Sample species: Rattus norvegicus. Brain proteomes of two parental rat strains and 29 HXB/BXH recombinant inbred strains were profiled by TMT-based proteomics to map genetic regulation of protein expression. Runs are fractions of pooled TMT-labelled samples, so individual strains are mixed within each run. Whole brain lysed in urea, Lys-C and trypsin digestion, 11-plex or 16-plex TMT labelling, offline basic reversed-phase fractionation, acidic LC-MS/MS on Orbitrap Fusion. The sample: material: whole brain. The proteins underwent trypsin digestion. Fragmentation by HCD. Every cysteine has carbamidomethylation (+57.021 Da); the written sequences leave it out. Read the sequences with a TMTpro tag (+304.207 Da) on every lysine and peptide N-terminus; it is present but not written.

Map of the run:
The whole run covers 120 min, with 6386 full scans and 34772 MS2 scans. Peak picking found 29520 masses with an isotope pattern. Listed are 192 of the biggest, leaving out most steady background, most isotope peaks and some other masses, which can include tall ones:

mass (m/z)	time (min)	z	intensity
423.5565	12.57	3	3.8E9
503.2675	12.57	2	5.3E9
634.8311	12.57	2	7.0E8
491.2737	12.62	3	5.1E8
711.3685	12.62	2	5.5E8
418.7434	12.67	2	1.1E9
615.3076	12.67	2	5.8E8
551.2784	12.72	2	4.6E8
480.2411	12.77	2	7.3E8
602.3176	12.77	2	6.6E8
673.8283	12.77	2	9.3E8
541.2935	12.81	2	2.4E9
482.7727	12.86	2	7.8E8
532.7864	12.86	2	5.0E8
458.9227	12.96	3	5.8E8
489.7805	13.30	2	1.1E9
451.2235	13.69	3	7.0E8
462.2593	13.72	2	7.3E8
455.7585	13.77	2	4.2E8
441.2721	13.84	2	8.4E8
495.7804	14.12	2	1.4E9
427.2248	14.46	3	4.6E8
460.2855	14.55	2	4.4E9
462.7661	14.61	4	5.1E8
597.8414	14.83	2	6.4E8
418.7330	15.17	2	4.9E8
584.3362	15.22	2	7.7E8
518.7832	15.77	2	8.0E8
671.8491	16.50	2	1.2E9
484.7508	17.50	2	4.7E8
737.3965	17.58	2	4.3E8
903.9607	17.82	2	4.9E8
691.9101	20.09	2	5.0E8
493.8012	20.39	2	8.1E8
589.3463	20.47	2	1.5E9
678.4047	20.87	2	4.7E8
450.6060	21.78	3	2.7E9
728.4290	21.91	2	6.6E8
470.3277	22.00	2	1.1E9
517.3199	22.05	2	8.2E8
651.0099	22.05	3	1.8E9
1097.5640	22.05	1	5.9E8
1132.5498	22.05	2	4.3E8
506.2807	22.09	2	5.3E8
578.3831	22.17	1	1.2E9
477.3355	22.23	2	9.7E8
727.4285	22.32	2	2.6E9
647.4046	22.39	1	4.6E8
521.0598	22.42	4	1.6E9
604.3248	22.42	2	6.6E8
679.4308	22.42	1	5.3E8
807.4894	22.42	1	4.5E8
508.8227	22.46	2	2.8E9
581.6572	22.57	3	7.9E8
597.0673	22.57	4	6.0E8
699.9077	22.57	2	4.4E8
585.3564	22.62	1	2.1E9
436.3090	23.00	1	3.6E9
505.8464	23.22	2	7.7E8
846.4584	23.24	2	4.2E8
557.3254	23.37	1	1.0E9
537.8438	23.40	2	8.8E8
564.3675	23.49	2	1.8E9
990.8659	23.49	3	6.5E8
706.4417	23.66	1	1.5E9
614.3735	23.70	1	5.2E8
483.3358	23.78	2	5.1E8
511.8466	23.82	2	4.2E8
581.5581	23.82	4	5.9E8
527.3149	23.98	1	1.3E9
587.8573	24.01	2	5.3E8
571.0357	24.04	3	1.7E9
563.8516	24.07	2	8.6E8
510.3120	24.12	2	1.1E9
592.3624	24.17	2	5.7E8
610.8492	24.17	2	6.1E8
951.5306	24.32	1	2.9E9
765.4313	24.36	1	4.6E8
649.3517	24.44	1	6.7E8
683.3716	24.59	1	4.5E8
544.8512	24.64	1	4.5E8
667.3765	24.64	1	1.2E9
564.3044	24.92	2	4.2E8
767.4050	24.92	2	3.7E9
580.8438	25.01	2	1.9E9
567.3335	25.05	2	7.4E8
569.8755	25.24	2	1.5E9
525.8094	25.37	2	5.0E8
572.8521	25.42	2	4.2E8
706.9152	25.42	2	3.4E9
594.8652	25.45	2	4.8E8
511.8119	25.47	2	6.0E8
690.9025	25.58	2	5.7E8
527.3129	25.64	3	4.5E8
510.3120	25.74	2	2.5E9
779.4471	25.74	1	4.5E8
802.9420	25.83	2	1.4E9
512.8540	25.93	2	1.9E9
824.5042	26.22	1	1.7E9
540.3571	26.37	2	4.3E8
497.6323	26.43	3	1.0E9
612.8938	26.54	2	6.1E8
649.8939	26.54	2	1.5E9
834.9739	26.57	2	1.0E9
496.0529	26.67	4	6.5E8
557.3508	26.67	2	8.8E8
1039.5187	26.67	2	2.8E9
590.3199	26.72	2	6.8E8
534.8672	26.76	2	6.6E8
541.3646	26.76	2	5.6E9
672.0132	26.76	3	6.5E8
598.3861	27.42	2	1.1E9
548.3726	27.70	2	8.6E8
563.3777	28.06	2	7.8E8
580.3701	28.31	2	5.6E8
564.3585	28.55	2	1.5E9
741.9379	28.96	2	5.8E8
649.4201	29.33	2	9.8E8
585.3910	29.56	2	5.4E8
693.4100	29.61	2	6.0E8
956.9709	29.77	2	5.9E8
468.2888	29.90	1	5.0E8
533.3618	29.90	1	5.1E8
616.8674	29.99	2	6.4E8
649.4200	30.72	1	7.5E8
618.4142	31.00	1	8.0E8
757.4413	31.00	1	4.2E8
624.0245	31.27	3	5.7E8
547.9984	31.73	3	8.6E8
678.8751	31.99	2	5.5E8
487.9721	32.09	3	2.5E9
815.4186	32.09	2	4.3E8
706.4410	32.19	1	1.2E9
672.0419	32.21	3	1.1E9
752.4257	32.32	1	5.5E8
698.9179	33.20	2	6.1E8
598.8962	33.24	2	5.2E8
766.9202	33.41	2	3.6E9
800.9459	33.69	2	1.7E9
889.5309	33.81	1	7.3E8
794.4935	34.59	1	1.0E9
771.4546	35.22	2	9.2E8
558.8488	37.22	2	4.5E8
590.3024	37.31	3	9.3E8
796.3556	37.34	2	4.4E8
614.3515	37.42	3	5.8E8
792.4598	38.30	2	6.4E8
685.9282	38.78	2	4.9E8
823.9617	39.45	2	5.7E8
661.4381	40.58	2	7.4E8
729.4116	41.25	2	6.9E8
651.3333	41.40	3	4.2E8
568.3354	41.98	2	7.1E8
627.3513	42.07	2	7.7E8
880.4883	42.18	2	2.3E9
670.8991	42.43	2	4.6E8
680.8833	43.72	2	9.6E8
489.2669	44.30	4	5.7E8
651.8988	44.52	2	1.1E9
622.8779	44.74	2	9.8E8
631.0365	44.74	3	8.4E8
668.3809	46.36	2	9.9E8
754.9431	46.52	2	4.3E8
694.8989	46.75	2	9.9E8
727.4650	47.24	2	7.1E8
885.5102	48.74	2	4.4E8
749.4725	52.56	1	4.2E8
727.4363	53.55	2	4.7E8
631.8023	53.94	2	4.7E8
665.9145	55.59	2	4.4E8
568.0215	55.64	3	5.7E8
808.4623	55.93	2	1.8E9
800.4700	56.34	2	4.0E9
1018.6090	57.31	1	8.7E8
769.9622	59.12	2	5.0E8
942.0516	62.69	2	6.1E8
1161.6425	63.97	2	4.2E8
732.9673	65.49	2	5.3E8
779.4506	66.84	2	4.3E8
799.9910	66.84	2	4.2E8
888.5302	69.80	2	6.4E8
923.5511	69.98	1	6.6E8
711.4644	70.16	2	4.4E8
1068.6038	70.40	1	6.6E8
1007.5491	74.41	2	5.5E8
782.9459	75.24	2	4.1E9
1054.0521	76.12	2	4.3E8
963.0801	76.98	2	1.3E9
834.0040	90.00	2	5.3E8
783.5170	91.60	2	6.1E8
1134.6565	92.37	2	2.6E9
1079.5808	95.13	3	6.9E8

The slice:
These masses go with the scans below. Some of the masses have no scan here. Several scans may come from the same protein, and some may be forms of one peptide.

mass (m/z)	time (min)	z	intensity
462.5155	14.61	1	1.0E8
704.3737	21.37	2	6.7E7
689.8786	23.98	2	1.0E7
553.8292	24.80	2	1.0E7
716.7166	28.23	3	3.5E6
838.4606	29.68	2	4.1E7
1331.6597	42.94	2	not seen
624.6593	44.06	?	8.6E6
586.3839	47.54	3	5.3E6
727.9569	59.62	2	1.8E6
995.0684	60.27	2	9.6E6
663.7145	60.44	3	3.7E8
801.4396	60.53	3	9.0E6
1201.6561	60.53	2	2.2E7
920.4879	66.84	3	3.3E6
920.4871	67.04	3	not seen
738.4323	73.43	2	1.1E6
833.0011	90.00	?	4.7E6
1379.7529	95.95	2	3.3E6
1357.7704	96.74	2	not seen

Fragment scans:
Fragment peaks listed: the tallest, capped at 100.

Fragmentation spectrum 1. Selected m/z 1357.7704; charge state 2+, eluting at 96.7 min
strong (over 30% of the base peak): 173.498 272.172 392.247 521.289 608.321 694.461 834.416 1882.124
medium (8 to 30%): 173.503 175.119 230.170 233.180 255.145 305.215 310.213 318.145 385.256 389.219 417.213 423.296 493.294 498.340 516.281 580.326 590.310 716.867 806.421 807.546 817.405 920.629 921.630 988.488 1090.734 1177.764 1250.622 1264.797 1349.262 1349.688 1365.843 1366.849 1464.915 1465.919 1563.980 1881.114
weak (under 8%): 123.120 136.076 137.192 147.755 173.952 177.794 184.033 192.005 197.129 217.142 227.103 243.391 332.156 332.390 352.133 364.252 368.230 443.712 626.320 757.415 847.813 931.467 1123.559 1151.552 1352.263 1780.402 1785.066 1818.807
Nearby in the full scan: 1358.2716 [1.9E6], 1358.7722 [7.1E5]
Top hit: SESPEPGYVVTSSGLLLPVLLPR
Confidence in the match: 0.99
Protein: Alsin (Als2, P0C5Y8)
Assignments: 175.119 = y1, 272.172 = y2, 385.256 = y3, 498.340 = y4, 694.461 = y6, 807.546 = y7, 920.629 = y8, 1090.734 = y10, 1177.764 = y11, 1264.797 = y12, 1365.843 = y13, 1464.915 = y14, 1563.980 = y15, 1881.114 = y18, 392.247 = b1, 521.289 = b2, 608.321 = b3, 834.416 = b5, 931.467 = b6, 988.488 = b7, 1151.552 = b8, 1250.622 = b9, 1349.688 = b10, 255.145 = y2-NH3, 368.230 = y3-NH3, 590.310 = b3-H2O, 364.252 = a1, 493.294 = a2, 580.326 = a3, 806.421 = a5, 1123.559 = a8, 1349.262 = prec-NH3^2, 197.129 = int PV, 227.103 = int PE, 310.213 = int LPV, 318.145 = int PGY, 417.213 = int PGYV, 423.296 = int LLPV, 516.281 = int PGYVV, 136.076 = Imm-Y, 305.215 = intact tag, 921.630 = y8 isotope, 1366.849 = y13 isotope, 1465.919 = y14 isotope

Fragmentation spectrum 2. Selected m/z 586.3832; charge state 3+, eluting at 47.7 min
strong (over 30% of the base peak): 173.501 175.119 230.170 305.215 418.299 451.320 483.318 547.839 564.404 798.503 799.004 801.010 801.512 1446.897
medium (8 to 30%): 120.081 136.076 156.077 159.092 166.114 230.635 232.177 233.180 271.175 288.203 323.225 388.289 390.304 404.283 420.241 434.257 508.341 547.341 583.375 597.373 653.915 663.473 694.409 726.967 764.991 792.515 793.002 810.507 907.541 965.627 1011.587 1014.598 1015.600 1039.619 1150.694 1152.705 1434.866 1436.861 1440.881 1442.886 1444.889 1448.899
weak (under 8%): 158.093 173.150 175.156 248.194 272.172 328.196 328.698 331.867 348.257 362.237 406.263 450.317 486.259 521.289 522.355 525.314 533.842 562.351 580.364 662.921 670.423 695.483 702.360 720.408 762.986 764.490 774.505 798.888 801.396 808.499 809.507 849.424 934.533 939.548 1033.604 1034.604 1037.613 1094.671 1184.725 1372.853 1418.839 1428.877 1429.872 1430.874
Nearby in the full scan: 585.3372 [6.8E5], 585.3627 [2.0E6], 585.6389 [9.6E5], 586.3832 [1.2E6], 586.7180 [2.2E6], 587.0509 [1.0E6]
Top hit: LKDEVLK
Confidence in the match: 0.99
Protein: Dynactin subunit 1 (Dctn1, P28023) (or a close relative)
Assignments: 451.320 = y1, 564.404 = y2, 663.473 = y3, 792.515 = y4, 907.541 = y5, 670.423 = y6^2, 418.299 = b1, 965.627 = b3, 483.318 = b3^2, 1094.671 = b4, 547.839 = b4^2, 597.373 = b5^2, 653.915 = b6^2, 774.505 = y4-H2O, 390.304 = a1, 305.215 = intact tag

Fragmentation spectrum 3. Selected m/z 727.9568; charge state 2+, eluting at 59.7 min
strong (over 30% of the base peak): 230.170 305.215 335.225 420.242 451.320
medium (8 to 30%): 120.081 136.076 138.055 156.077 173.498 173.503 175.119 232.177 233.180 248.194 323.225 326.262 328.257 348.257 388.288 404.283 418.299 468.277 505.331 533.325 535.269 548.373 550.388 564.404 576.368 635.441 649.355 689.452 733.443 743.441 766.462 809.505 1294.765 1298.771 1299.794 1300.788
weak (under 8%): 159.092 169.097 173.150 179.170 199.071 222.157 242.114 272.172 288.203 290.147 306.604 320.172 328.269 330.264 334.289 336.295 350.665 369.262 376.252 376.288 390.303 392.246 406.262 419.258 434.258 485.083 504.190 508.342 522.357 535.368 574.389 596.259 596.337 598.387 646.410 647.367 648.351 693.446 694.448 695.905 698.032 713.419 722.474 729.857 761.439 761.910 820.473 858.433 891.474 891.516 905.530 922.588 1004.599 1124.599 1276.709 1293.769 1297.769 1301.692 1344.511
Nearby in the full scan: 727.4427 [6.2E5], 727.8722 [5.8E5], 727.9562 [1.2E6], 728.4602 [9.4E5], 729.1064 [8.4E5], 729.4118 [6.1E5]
Top hit: DLISTGIK
Confidence in the match: 0.95
Protein: Alpha hemoglobin stabilizing protein (Ahsp, F7F635)
Assignments: 451.320 = y1, 564.404 = y2, 722.474 = y4, 809.505 = y5, 922.588 = y6, 420.242 = b1, 533.325 = b2, 646.410 = b3, 733.443 = b4, 891.516 = b6, 1004.599 = b7, 392.246 = a1, 505.331 = a2, 305.215 = intact tag

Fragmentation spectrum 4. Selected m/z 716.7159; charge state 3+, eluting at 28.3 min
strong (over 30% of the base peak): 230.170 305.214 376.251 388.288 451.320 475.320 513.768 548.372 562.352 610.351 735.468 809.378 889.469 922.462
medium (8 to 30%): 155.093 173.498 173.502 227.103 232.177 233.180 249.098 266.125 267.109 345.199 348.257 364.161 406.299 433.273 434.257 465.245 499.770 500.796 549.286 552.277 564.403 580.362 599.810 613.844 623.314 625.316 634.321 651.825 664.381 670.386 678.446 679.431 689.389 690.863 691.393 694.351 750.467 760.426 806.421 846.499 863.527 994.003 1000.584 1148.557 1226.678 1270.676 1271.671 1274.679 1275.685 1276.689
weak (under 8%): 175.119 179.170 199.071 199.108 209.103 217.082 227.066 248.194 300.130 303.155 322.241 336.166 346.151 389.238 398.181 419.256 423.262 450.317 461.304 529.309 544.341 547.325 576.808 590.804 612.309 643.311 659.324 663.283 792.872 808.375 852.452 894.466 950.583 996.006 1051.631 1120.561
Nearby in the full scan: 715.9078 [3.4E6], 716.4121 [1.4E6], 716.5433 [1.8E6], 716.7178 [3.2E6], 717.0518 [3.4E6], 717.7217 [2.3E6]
Top hit: CSAADLPEHQGNLK
Confidence in the match: 0.99
Protein: Disabled homolog 2-interacting protein (Dab2ip, Q6P730)
Assignments: 451.320 = y1, 564.403 = y2, 678.446 = y3, 735.468 = y4, 863.527 = y5, 1000.584 = y6, 500.796 = y6^2, 1226.678 = y8, 613.844 = y8^2, 670.386 = y9^2, 465.245 = b1, 552.277 = b2, 623.314 = b3, 694.351 = b4, 809.378 = b5, 922.462 = b6, 1148.557 = b8, 643.311 = b9^2, 792.872 = b12^2, 846.499 = y5-NH3, 894.466 = a6, 1120.561 = a8, 300.130 = int QGN, 346.151 = int PEH-H2O, 364.161 = int PEH, 663.283 = int PEHQGN, 305.214 = intact tag

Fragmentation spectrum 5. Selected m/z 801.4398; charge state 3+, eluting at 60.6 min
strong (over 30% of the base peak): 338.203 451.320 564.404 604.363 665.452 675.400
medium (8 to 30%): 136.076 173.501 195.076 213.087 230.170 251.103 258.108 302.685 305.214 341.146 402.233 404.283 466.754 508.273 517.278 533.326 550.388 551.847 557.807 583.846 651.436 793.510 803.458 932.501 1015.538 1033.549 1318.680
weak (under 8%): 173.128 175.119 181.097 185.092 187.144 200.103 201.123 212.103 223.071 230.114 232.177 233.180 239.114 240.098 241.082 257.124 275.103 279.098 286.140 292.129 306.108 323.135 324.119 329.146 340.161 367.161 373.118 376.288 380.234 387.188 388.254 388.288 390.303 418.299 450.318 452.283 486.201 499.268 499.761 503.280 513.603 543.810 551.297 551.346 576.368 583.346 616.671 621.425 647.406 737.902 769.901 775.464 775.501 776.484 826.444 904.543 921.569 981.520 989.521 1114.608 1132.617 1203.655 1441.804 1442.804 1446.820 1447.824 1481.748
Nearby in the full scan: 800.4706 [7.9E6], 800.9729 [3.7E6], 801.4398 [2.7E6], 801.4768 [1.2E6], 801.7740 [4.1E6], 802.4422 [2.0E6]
Top hit: VEAAQETVADYQQTIK
Confidence in the match: 0.99
Protein: Dynactin subunit 1 (Dctn1, P28023)
Assignments: 451.320 = y1, 564.404 = y2, 665.452 = y3, 793.510 = y4, 921.569 = y5, 404.283 = b1, 533.326 = b2, 604.363 = b3, 675.400 = b4, 803.458 = b5, 932.501 = b6, 1033.549 = b7, 1132.617 = b8, 1203.655 = b9, 1318.680 = b10, 1481.748 = b11, 775.501 = y4-H2O, 776.484 = y4-NH3, 388.254 = y4-H2O^2, 904.543 = y5-NH3, 452.283 = y5-H2O^2, 1015.538 = b7-H2O, 1114.608 = b8-H2O, 376.288 = a1, 576.368 = a3, 647.406 = a4, 775.464 = a5, 173.128 = int TV-CO, 200.103 = int AQ, 201.123 = int TV, 212.103 = int QT-H2O, 230.114 = int QT, 240.098 = int QE-H2O, 251.103 = int DY-CO, 257.124 = int QQ, 258.108 = int QE, 279.098 = int DY, 286.140 = int VAD, 292.129 = int YQ, 329.146 = int AQE, 387.188 = int TVAD, 136.076 = Imm-Y, 305.214 = intact tag

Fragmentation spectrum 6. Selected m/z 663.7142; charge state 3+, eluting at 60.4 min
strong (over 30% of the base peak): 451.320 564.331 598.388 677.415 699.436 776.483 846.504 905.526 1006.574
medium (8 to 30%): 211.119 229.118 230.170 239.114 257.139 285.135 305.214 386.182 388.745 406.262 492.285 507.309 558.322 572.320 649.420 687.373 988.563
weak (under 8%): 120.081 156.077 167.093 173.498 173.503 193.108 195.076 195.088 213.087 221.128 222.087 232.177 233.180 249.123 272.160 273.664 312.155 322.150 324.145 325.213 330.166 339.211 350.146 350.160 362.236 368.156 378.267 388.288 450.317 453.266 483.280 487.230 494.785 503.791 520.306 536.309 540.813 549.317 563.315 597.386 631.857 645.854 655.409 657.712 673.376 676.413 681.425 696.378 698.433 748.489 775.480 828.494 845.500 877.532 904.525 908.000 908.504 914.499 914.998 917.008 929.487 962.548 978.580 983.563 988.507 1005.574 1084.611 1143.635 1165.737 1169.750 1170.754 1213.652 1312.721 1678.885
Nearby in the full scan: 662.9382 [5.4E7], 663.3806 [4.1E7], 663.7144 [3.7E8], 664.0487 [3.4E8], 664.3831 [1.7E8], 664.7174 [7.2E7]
Top hit: TTGIVETHFTFK
Confidence in the match: 0.99
Protein: Guanine nucleotide-binding protein G(o) subunit alpha (Gnao1, P59215) (or a close relative)
Assignments: 451.320 = y1, 598.388 = y2, 699.436 = y3, 846.504 = y4, 983.563 = y5, 492.285 = y5^2, 1084.611 = y6, 1213.652 = y7, 1312.721 = y8, 406.262 = b1, 507.309 = b2, 564.331 = b3, 677.415 = b4, 776.483 = b5, 905.526 = b6, 1006.574 = b7, 1143.635 = b8, 572.320 = b8^2, 645.854 = b9^2, 696.378 = b10^2, 681.425 = y3-H2O, 828.494 = y4-H2O, 483.280 = y5-H2O^2, 988.563 = b7-H2O, 563.315 = b8-H2O^2, 687.373 = b10-H2O^2, 378.267 = a1, 649.420 = a4, 748.489 = a5, 877.532 = a6, 978.580 = a7, 657.712 = prec-H2O^3, 211.119 = int TH-CO, 221.128 = int FT-CO, 229.118 = int VE, 239.114 = int TH, 249.123 = int FT, 257.139 = int HF-CO, 272.160 = int TGI, 285.135 = int HF, 312.155 = int VET-H2O, 330.166 = int VET, 350.146 = int ETH-H2O, 368.156 = int ETH, 386.182 = int THF, 487.230 = int THFT, 120.081 = Imm-F, 305.214 = intact tag

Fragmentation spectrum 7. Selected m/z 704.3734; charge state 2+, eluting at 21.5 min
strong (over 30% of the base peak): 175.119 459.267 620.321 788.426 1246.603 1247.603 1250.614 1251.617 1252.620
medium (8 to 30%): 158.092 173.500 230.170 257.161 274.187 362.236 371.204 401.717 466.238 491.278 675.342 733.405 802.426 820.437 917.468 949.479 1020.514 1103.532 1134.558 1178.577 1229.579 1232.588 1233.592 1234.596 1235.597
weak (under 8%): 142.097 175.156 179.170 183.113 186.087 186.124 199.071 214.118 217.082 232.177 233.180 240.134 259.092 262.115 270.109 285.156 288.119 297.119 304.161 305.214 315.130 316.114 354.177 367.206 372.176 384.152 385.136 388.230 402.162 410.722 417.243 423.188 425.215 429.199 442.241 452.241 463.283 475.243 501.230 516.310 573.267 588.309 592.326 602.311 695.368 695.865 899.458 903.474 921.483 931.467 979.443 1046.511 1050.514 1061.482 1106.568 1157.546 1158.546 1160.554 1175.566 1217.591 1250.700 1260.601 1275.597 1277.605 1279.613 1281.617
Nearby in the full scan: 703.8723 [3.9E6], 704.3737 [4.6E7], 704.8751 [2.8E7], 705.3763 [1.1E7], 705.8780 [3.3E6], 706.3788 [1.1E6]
Top hit: GEELSEANVR
Confidence in the match: 0.99
Protein: Dynactin subunit 1 (Dctn1, P28023)
Assignments: 175.119 = y1, 274.187 = y2, 388.230 = y3, 459.267 = y4, 588.309 = y5, 675.342 = y6, 788.426 = y7, 917.468 = y8, 1046.511 = y9, 362.236 = b1, 491.278 = b2, 620.321 = b3, 733.405 = b4, 820.437 = b5, 949.479 = b6, 1020.514 = b7, 1134.558 = b8, 158.092 = y1-NH3, 257.161 = y2-NH3, 371.204 = y3-NH3, 442.241 = y4-NH3, 899.458 = y8-H2O, 602.311 = b3-H2O, 802.426 = b5-H2O, 931.467 = b6-H2O, 463.283 = a2, 592.326 = a3, 921.483 = a6, 1106.568 = a8, 695.368 = prec-H2O^2, 695.865 = prec-NH3^2, 270.109 = int SEA-H2O, 285.156 = int ANV, 288.119 = int SEA, 297.119 = int EAN-H2O, 315.130 = int EAN, 372.176 = int EEL, 402.162 = int SEAN, 305.214 = intact tag

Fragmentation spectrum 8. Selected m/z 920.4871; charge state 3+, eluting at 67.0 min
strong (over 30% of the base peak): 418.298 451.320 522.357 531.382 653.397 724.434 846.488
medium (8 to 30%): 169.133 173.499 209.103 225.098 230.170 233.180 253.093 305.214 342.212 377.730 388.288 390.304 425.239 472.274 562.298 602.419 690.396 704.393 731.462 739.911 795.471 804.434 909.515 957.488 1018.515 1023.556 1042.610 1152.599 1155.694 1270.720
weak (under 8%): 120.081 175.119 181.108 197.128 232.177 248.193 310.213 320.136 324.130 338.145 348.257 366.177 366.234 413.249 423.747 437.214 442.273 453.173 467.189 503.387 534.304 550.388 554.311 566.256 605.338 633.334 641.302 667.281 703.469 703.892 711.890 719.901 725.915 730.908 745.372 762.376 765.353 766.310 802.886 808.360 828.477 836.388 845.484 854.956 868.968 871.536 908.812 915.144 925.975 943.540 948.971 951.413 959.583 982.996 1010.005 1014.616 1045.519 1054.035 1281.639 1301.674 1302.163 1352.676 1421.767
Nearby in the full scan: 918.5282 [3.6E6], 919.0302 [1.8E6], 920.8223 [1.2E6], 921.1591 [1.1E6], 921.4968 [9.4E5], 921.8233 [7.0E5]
Top hit: LLAEDPVLDHAEENNAAMAK
Confidence in the match: 0.99
Protein: Uracil phosphoribosyltransferase homolog (Uprt, A0A8I6G3Q5)
Assignments: 451.320 = y1, 522.357 = y2, 653.397 = y3, 724.434 = y4, 795.471 = y5, 909.515 = y6, 1023.556 = y7, 1152.599 = y8, 1281.639 = y9, 1352.676 = y10, 745.372 = y11^2, 802.886 = y12^2, 957.488 = y15^2, 418.298 = b1, 531.382 = b2, 602.419 = b3, 731.462 = b4, 846.488 = b5, 943.540 = b6, 1042.610 = b7, 1155.694 = b8, 1270.720 = b9, 704.393 = b10^2, 739.911 = b11^2, 804.434 = b12^2, 925.975 = b14^2, 982.996 = b15^2, 1018.515 = b16^2, 1054.035 = b17^2, 948.971 = y15-NH3^2, 828.477 = b5-H2O, 730.908 = b11-H2O^2, 1010.005 = b16-NH3^2, 1045.519 = b17-NH3^2, 390.304 = a1, 503.387 = a2, 703.469 = a4, 1014.616 = a7, 169.133 = int PV-CO, 181.108 = int HA-CO, 197.128 = int PV, 209.103 = int HA, 225.098 = int DH-CO, 253.093 = int DH, 310.213 = int PVL, 320.136 = int HAE-H2O, 324.130 = int DHA, 338.145 = int HAE, 366.177 = int LDH, 425.239 = int DPVL, 437.214 = int LDHA, 453.173 = int DHAE, 467.189 = int HAEE, 562.298 = int PVLDH, 633.334 = int PVLDHA, 305.214 = intact tag

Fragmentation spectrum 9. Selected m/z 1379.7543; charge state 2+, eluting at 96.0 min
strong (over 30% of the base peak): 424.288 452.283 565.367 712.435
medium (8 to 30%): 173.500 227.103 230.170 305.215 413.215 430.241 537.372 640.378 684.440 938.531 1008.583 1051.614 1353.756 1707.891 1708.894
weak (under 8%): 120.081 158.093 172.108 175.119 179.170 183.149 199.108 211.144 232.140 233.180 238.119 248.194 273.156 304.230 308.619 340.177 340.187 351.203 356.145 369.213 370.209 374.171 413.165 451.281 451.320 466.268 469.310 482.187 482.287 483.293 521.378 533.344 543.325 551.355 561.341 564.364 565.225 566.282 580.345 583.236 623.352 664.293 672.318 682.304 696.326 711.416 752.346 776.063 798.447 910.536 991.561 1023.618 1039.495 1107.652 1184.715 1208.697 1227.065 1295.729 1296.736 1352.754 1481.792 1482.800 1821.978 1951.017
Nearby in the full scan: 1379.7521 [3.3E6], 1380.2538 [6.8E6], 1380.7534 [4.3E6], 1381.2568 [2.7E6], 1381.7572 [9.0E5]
Top hit: FLFPELPEEGSTVPLSAPLPTGR
Confidence in the match: 0.99
Protein: Alsin (Als2, P0C5Y8)
Assignments: 175.119 = y1, 232.140 = y2, 430.241 = y4, 543.325 = y5, 640.378 = y6, 711.416 = y7, 798.447 = y8, 1008.583 = y10, 1107.652 = y11, 1208.697 = y12, 1295.729 = y13, 1352.754 = y14, 1481.792 = y15, 1707.891 = y17, 452.283 = b1, 565.367 = b2, 712.435 = b3, 938.531 = b5, 1051.614 = b6, 158.093 = y1-NH3, 413.215 = y4-NH3, 623.352 = y6-NH3, 991.561 = y10-NH3, 424.288 = a1, 537.372 = a2, 684.440 = a3, 910.536 = a5, 1023.618 = a6, 183.149 = int LP-CO, 199.108 = int PT, 211.144 = int LP, 227.103 = int PE, 340.187 = int PEL, 356.145 = int PEE, 369.213 = int PLSA, 374.171 = int FPE, 413.165 = int PEEG, 466.268 = int PLSAP, 566.282 = int PELPE, 120.081 = Imm-F, 305.215 = intact tag, 1296.736 = y13 isotope, 1708.894 = y17 isotope

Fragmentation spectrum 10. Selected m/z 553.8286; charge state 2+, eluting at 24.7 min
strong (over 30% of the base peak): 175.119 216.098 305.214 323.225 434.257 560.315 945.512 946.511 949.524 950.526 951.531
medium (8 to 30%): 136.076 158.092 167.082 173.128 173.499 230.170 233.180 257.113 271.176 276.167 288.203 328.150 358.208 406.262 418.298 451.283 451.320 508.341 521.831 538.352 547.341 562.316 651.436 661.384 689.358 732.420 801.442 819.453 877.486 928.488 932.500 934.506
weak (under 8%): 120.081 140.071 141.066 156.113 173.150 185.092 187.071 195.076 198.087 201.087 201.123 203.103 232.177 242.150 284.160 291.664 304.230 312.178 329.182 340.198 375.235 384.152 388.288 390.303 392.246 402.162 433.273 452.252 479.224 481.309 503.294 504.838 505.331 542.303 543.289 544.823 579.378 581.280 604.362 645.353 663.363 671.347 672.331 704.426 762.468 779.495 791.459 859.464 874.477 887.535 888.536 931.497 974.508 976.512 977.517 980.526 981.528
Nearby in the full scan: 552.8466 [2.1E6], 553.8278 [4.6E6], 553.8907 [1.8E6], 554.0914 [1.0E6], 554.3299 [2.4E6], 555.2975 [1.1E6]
Top hit: LEGGASLR
Confidence in the match: 0.99
Protein: Phosphatidylinositol 3,4,5-trisphosphate-dependent Rac exchanger 1 protein (Prex1, A0A8I6GLR6)
Assignments: 175.119 = y1, 288.203 = y2, 375.235 = y3, 503.294 = y5, 560.315 = y6, 689.358 = y7, 418.298 = b1, 547.341 = b2, 604.362 = b3, 661.384 = b4, 732.420 = b5, 819.453 = b6, 158.092 = y1-NH3, 271.176 = y2-NH3, 358.208 = y3-NH3, 542.303 = y6-H2O, 543.289 = y6-NH3, 671.347 = y7-H2O, 672.331 = y7-NH3, 801.442 = b6-H2O, 390.303 = a1, 704.426 = a5, 791.459 = a6, 544.823 = prec-H2O^2, 198.087 = int GAS-H2O, 216.098 = int GAS, 329.182 = int GASL, 305.214 = intact tag

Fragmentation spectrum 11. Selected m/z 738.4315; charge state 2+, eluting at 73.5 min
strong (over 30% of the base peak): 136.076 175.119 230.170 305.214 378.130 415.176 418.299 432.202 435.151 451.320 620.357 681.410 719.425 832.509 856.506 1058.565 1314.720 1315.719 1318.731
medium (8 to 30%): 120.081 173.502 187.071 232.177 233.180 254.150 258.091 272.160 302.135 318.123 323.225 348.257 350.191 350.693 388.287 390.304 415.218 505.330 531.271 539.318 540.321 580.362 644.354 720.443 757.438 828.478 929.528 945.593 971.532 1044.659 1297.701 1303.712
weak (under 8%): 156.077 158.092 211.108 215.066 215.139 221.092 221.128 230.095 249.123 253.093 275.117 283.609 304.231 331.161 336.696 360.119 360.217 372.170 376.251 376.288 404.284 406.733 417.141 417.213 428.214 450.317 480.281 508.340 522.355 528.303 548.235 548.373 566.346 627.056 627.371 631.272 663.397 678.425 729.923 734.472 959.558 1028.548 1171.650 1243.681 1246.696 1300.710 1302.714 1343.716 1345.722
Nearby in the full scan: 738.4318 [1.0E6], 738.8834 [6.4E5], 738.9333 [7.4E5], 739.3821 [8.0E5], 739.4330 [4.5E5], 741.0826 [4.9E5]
Top hit: ISDVLLVPCR
Confidence in the match: 0.99
Protein: Zinc finger protein 638 (Zfp638, A0ABK0LYF2)
Assignments: 175.119 = y1, 432.202 = y3, 531.271 = y4, 644.354 = y5, 757.438 = y6, 856.506 = y7, 971.532 = y8, 1058.565 = y9, 418.299 = b1, 505.330 = b2, 620.357 = b3, 719.425 = b4, 832.509 = b5, 945.593 = b6, 1044.659 = b7, 158.092 = y1-NH3, 318.123 = y2-NH3, 415.176 = y3-NH3, 390.304 = a1, 729.923 = prec-NH3^2, 302.135 = int SDV, 415.218 = int SDVL, 305.214 = intact tag

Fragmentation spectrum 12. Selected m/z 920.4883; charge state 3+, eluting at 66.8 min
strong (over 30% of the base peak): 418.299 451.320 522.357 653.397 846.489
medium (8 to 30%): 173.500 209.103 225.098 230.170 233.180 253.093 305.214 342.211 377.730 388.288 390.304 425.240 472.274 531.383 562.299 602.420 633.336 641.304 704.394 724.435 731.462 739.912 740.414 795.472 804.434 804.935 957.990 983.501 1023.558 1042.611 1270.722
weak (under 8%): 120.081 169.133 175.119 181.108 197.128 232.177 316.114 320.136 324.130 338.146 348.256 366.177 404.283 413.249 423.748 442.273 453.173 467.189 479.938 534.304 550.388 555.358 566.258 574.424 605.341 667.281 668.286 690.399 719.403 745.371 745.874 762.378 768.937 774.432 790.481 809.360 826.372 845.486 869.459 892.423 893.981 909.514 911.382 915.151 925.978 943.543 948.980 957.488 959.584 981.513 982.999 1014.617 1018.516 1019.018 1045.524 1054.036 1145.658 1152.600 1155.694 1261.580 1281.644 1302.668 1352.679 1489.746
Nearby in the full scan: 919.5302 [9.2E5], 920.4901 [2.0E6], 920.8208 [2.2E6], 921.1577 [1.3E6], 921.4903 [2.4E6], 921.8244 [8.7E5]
Same precursor as scan 8 and at about the same time. Recurring here: that scan's y5, y6, y7, y8, y9, y10, y11^2 and y15^2.
Top hit: LLAEDPVLDHAEENNAAMAK
Confidence in the match: 0.99
Protein: Uracil phosphoribosyltransferase homolog (Uprt, A0A8I6G3Q5)
Assignments: 451.320 = y1, 522.357 = y2, 653.397 = y3, 724.435 = y4, 795.472 = y5, 909.514 = y6, 1023.558 = y7, 1152.600 = y8, 1281.644 = y9, 1352.679 = y10, 1489.746 = y11, 745.371 = y11^2, 957.488 = y15^2, 418.299 = b1, 531.383 = b2, 602.420 = b3, 731.462 = b4, 846.489 = b5, 943.543 = b6, 1042.611 = b7, 1155.694 = b8, 1270.722 = b9, 704.394 = b10^2, 739.912 = b11^2, 804.434 = b12^2, 925.978 = b14^2, 982.999 = b15^2, 1018.516 = b16^2, 1054.036 = b17^2, 948.980 = y15-NH3^2, 1045.524 = b17-NH3^2, 390.304 = a1, 574.424 = a3, 1014.617 = a7, 169.133 = int PV-CO, 181.108 = int HA-CO, 197.128 = int PV, 209.103 = int HA, 225.098 = int DH-CO, 253.093 = int DH, 316.114 = int AED, 320.136 = int HAE-H2O, 324.130 = int DHA, 338.146 = int HAE, 366.177 = int LDH, 425.240 = int DPVL, 453.173 = int DHAE, 467.189 = int HAEE, 562.299 = int PVLDH, 633.336 = int PVLDHA, 305.214 = intact tag, 740.414 = b11^2 isotope, 804.935 = b12^2 isotope, 957.990 = y15^2 isotope, 983.501 = b15^2 isotope, 1019.018 = b16^2 isotope

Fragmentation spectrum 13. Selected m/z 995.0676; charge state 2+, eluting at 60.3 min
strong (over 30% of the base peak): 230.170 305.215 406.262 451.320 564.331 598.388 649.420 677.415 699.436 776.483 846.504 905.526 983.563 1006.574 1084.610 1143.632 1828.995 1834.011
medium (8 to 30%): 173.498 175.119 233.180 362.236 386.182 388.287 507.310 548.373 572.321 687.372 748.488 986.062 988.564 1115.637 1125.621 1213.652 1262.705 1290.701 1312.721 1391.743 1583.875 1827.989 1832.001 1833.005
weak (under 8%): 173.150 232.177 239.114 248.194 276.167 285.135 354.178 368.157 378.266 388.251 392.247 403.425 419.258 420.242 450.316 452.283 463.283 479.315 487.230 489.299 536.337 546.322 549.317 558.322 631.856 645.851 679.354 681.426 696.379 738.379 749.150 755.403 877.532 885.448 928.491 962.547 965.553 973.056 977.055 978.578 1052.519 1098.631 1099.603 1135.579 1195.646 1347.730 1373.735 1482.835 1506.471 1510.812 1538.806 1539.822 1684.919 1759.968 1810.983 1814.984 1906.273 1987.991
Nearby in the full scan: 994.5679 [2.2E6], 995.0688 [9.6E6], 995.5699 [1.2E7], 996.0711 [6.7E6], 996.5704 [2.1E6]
Same neutral mass as scan 6, at another charge and at about the same time. Recurring here: scan 6's y1, y2, y3, y4, y5, y6, y7 and y8.
Top hit: TTGIVETHFTFK
Confidence in the match: 0.99
Protein: Guanine nucleotide-binding protein G(o) subunit alpha (Gnao1, P59215) (or a close relative)
Assignments: 451.320 = y1, 598.388 = y2, 699.436 = y3, 846.504 = y4, 983.563 = y5, 1084.610 = y6, 1213.652 = y7, 1312.721 = y8, 1482.835 = y10, 1583.875 = y11, 406.262 = b1, 507.310 = b2, 564.331 = b3, 677.415 = b4, 776.483 = b5, 905.526 = b6, 1006.574 = b7, 1143.632 = b8, 572.321 = b8^2, 1290.701 = b9, 645.851 = b9^2, 1391.743 = b10, 696.379 = b10^2, 1538.806 = b11, 681.426 = y3-H2O, 965.553 = y5-H2O, 1195.646 = y7-H2O, 489.299 = b2-H2O, 546.322 = b3-H2O, 988.564 = b7-H2O, 1125.621 = b8-H2O, 1373.735 = b10-H2O, 687.372 = b10-H2O^2, 378.266 = a1, 479.315 = a2, 536.337 = a3, 649.420 = a4, 748.488 = a5, 877.532 = a6, 978.578 = a7, 1115.637 = a8, 1262.705 = a9, 1510.812 = a11, 986.062 = prec-H2O^2, 239.114 = int TH, 285.135 = int HF, 368.157 = int ETH, 386.182 = int THF, 487.230 = int THFT, 305.215 = intact tag, 1539.822 = b11 isotope

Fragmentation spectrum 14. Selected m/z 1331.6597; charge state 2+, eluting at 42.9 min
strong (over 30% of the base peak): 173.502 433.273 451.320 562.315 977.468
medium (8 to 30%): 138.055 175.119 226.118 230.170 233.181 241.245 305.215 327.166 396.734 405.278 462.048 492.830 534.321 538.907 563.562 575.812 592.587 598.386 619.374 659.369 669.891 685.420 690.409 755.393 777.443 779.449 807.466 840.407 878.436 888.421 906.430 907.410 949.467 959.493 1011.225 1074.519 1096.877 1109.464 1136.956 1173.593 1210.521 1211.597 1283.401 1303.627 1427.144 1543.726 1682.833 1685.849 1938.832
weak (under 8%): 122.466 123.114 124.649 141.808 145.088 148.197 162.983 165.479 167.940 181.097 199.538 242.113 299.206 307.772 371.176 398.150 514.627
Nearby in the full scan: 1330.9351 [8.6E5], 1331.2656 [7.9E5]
Top hit: QEPCSAPQTSVVDNCSFK
Confidence in the match: 0.99
Protein: U5 small nuclear ribonucleoprotein TSSC4 (Tssc4, Q5XIB1)
Assignments: 451.320 = y1, 598.386 = y2, 685.420 = y3, 959.493 = y5, 1173.593 = y7, 1685.849 = y12, 433.273 = b1, 562.315 = b2, 659.369 = b3, 906.430 = b5, 977.468 = b6, 1074.519 = b7, 1303.627 = b9, 888.421 = b5-H2O, 405.278 = a1, 534.321 = a2, 878.436 = a5, 949.467 = a6, 327.166 = int PQT, 305.215 = intact tag

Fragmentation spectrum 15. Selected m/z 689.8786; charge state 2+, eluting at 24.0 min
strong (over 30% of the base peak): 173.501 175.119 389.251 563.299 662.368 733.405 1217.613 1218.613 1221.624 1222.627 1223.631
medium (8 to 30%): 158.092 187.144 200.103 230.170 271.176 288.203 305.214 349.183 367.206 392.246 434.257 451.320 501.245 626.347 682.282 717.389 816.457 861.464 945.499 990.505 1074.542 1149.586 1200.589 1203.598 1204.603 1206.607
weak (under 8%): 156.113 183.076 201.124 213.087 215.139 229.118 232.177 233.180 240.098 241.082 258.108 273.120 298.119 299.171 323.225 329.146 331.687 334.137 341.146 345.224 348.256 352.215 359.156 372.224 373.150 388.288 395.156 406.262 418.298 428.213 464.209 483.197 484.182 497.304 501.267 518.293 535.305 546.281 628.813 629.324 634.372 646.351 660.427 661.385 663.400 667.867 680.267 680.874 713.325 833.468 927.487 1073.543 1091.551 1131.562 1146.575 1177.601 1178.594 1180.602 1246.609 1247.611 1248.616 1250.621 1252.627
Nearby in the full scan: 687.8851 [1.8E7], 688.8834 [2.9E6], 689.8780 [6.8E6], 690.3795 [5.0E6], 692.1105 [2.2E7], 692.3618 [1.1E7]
Top hit: EEVAQETLR
Confidence in the match: 0.99
Protein: Torsin-1A-interacting protein 2 (Tor1aip2, Q6P752)
Assignments: 175.119 = y1, 288.203 = y2, 389.251 = y3, 518.293 = y4, 646.351 = y5, 717.389 = y6, 816.457 = y7, 945.499 = y8, 434.257 = b1, 563.299 = b2, 662.368 = b3, 733.405 = b4, 861.464 = b5, 990.505 = b6, 1091.551 = b7, 158.092 = y1-NH3, 271.176 = y2-NH3, 372.224 = y3-NH3, 501.267 = y4-NH3, 629.324 = y5-NH3, 927.487 = y8-H2O, 1073.543 = b7-H2O, 406.262 = a1, 535.305 = a2, 634.372 = a3, 833.468 = a5, 680.874 = prec-H2O^2, 299.171 = int VAQ, 329.146 = int AQE, 341.146 = int QET-H2O, 359.156 = int QET, 428.213 = int EVAQ, 305.214 = intact tag

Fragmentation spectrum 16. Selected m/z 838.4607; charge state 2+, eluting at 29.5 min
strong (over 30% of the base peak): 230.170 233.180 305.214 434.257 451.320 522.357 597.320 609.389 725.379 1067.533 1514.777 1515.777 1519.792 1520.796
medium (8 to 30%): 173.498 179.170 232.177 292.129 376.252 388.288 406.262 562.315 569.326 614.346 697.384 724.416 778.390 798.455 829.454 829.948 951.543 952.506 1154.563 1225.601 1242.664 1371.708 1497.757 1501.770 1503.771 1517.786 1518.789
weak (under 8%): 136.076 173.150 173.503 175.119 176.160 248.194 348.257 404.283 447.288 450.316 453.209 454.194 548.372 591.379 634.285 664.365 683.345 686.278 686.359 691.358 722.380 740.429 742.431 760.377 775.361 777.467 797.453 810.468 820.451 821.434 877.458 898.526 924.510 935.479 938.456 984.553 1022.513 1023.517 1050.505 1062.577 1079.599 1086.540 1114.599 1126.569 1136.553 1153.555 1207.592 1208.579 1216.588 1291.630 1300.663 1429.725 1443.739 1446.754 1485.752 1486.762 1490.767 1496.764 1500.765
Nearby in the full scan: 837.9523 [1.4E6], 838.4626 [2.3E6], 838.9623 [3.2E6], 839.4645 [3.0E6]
Top hit: EYQLNDSAK
Confidence in the match: 0.99
Protein: Guanine nucleotide-binding protein G(o) subunit alpha (Gnao1, P59215)
Assignments: 451.320 = y1, 522.357 = y2, 609.389 = y3, 724.416 = y4, 951.543 = y6, 1079.599 = y7, 1242.664 = y8, 434.257 = b1, 597.320 = b2, 725.379 = b3, 952.506 = b5, 1067.533 = b6, 1154.563 = b7, 1225.601 = b8, 591.379 = y3-H2O, 1062.577 = y7-NH3, 820.451 = b4-H2O, 821.434 = b4-NH3, 935.479 = b5-NH3, 1050.505 = b6-NH3, 1136.553 = b7-H2O, 1207.592 = b8-H2O, 1208.579 = b8-NH3, 406.262 = a1, 569.326 = a2, 697.384 = a3, 924.510 = a5, 1126.569 = a7, 829.454 = prec-H2O^2, 829.948 = prec-NH3^2, 292.129 = int YQ, 136.076 = Imm-Y, 305.214 = intact tag

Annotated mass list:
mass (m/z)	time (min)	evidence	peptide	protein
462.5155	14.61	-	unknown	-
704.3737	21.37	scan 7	GEELSEANVR	Dctn1
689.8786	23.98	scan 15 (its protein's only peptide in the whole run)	EEVAQETLR	Tor1aip2 (rests on one peptide)
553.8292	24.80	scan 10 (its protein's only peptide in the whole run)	LEGGASLR	Prex1 (rests on one peptide)
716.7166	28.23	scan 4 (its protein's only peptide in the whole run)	CSAADLPEHQGNLK	Dab2ip (rests on one peptide)
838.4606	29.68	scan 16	EYQLNDSAK	Gnao1
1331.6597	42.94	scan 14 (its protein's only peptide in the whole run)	QEPCSAPQTSVVDNCSFK	Tssc4 (rests on one peptide)
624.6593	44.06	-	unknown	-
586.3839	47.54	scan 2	LKDEVLK	Dctn1 (or a close relative)
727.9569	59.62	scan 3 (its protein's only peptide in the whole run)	DLISTGIK	Ahsp (rests on one peptide)
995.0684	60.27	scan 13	TTGIVETHFTFK	Gnao1 (or a close relative)
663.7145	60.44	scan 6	TTGIVETHFTFK	Gnao1 (or a close relative)
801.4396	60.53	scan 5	VEAAQETVADYQQTIK	Dctn1
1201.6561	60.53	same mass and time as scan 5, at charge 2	VEAAQETVADYQQTIK	Dctn1
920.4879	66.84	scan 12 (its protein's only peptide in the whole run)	LLAEDPVLDHAEENNAAMAK	Uprt (rests on one peptide)
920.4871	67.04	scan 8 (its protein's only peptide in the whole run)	LLAEDPVLDHAEENNAAMAK	Uprt (rests on one peptide)
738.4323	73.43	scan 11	ISDVLLVPCR	Zfp638
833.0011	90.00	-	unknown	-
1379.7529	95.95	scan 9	FLFPELPEEGSTVPLSAPLPTGR	Als2
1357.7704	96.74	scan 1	SESPEPGYVVTSSGLLLPVLLPR	Als2

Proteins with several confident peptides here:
- Scans 1 and 9: 2 peptides of Alsin (Als2, P0C5Y8). These scans cover residues 1422-1444 and 1456-1478 of its 1651 residues.
- Scans 2, 5 and 7: 3 peptides of Dynactin subunit 1 (Dctn1, P28023). These scans cover residues 502-517, 962-971 and 1204-1210 of its 1280 residues. 1 of the peptides could also come from a close relative.
- Scans 6, 13 and 16: 2 peptides of Guanine nucleotide-binding protein G(o) subunit alpha (Gnao1, P59215). These scans cover residues 146-154 and 182-193 of its 354 residues. 1 of the peptides could also come from a close relative.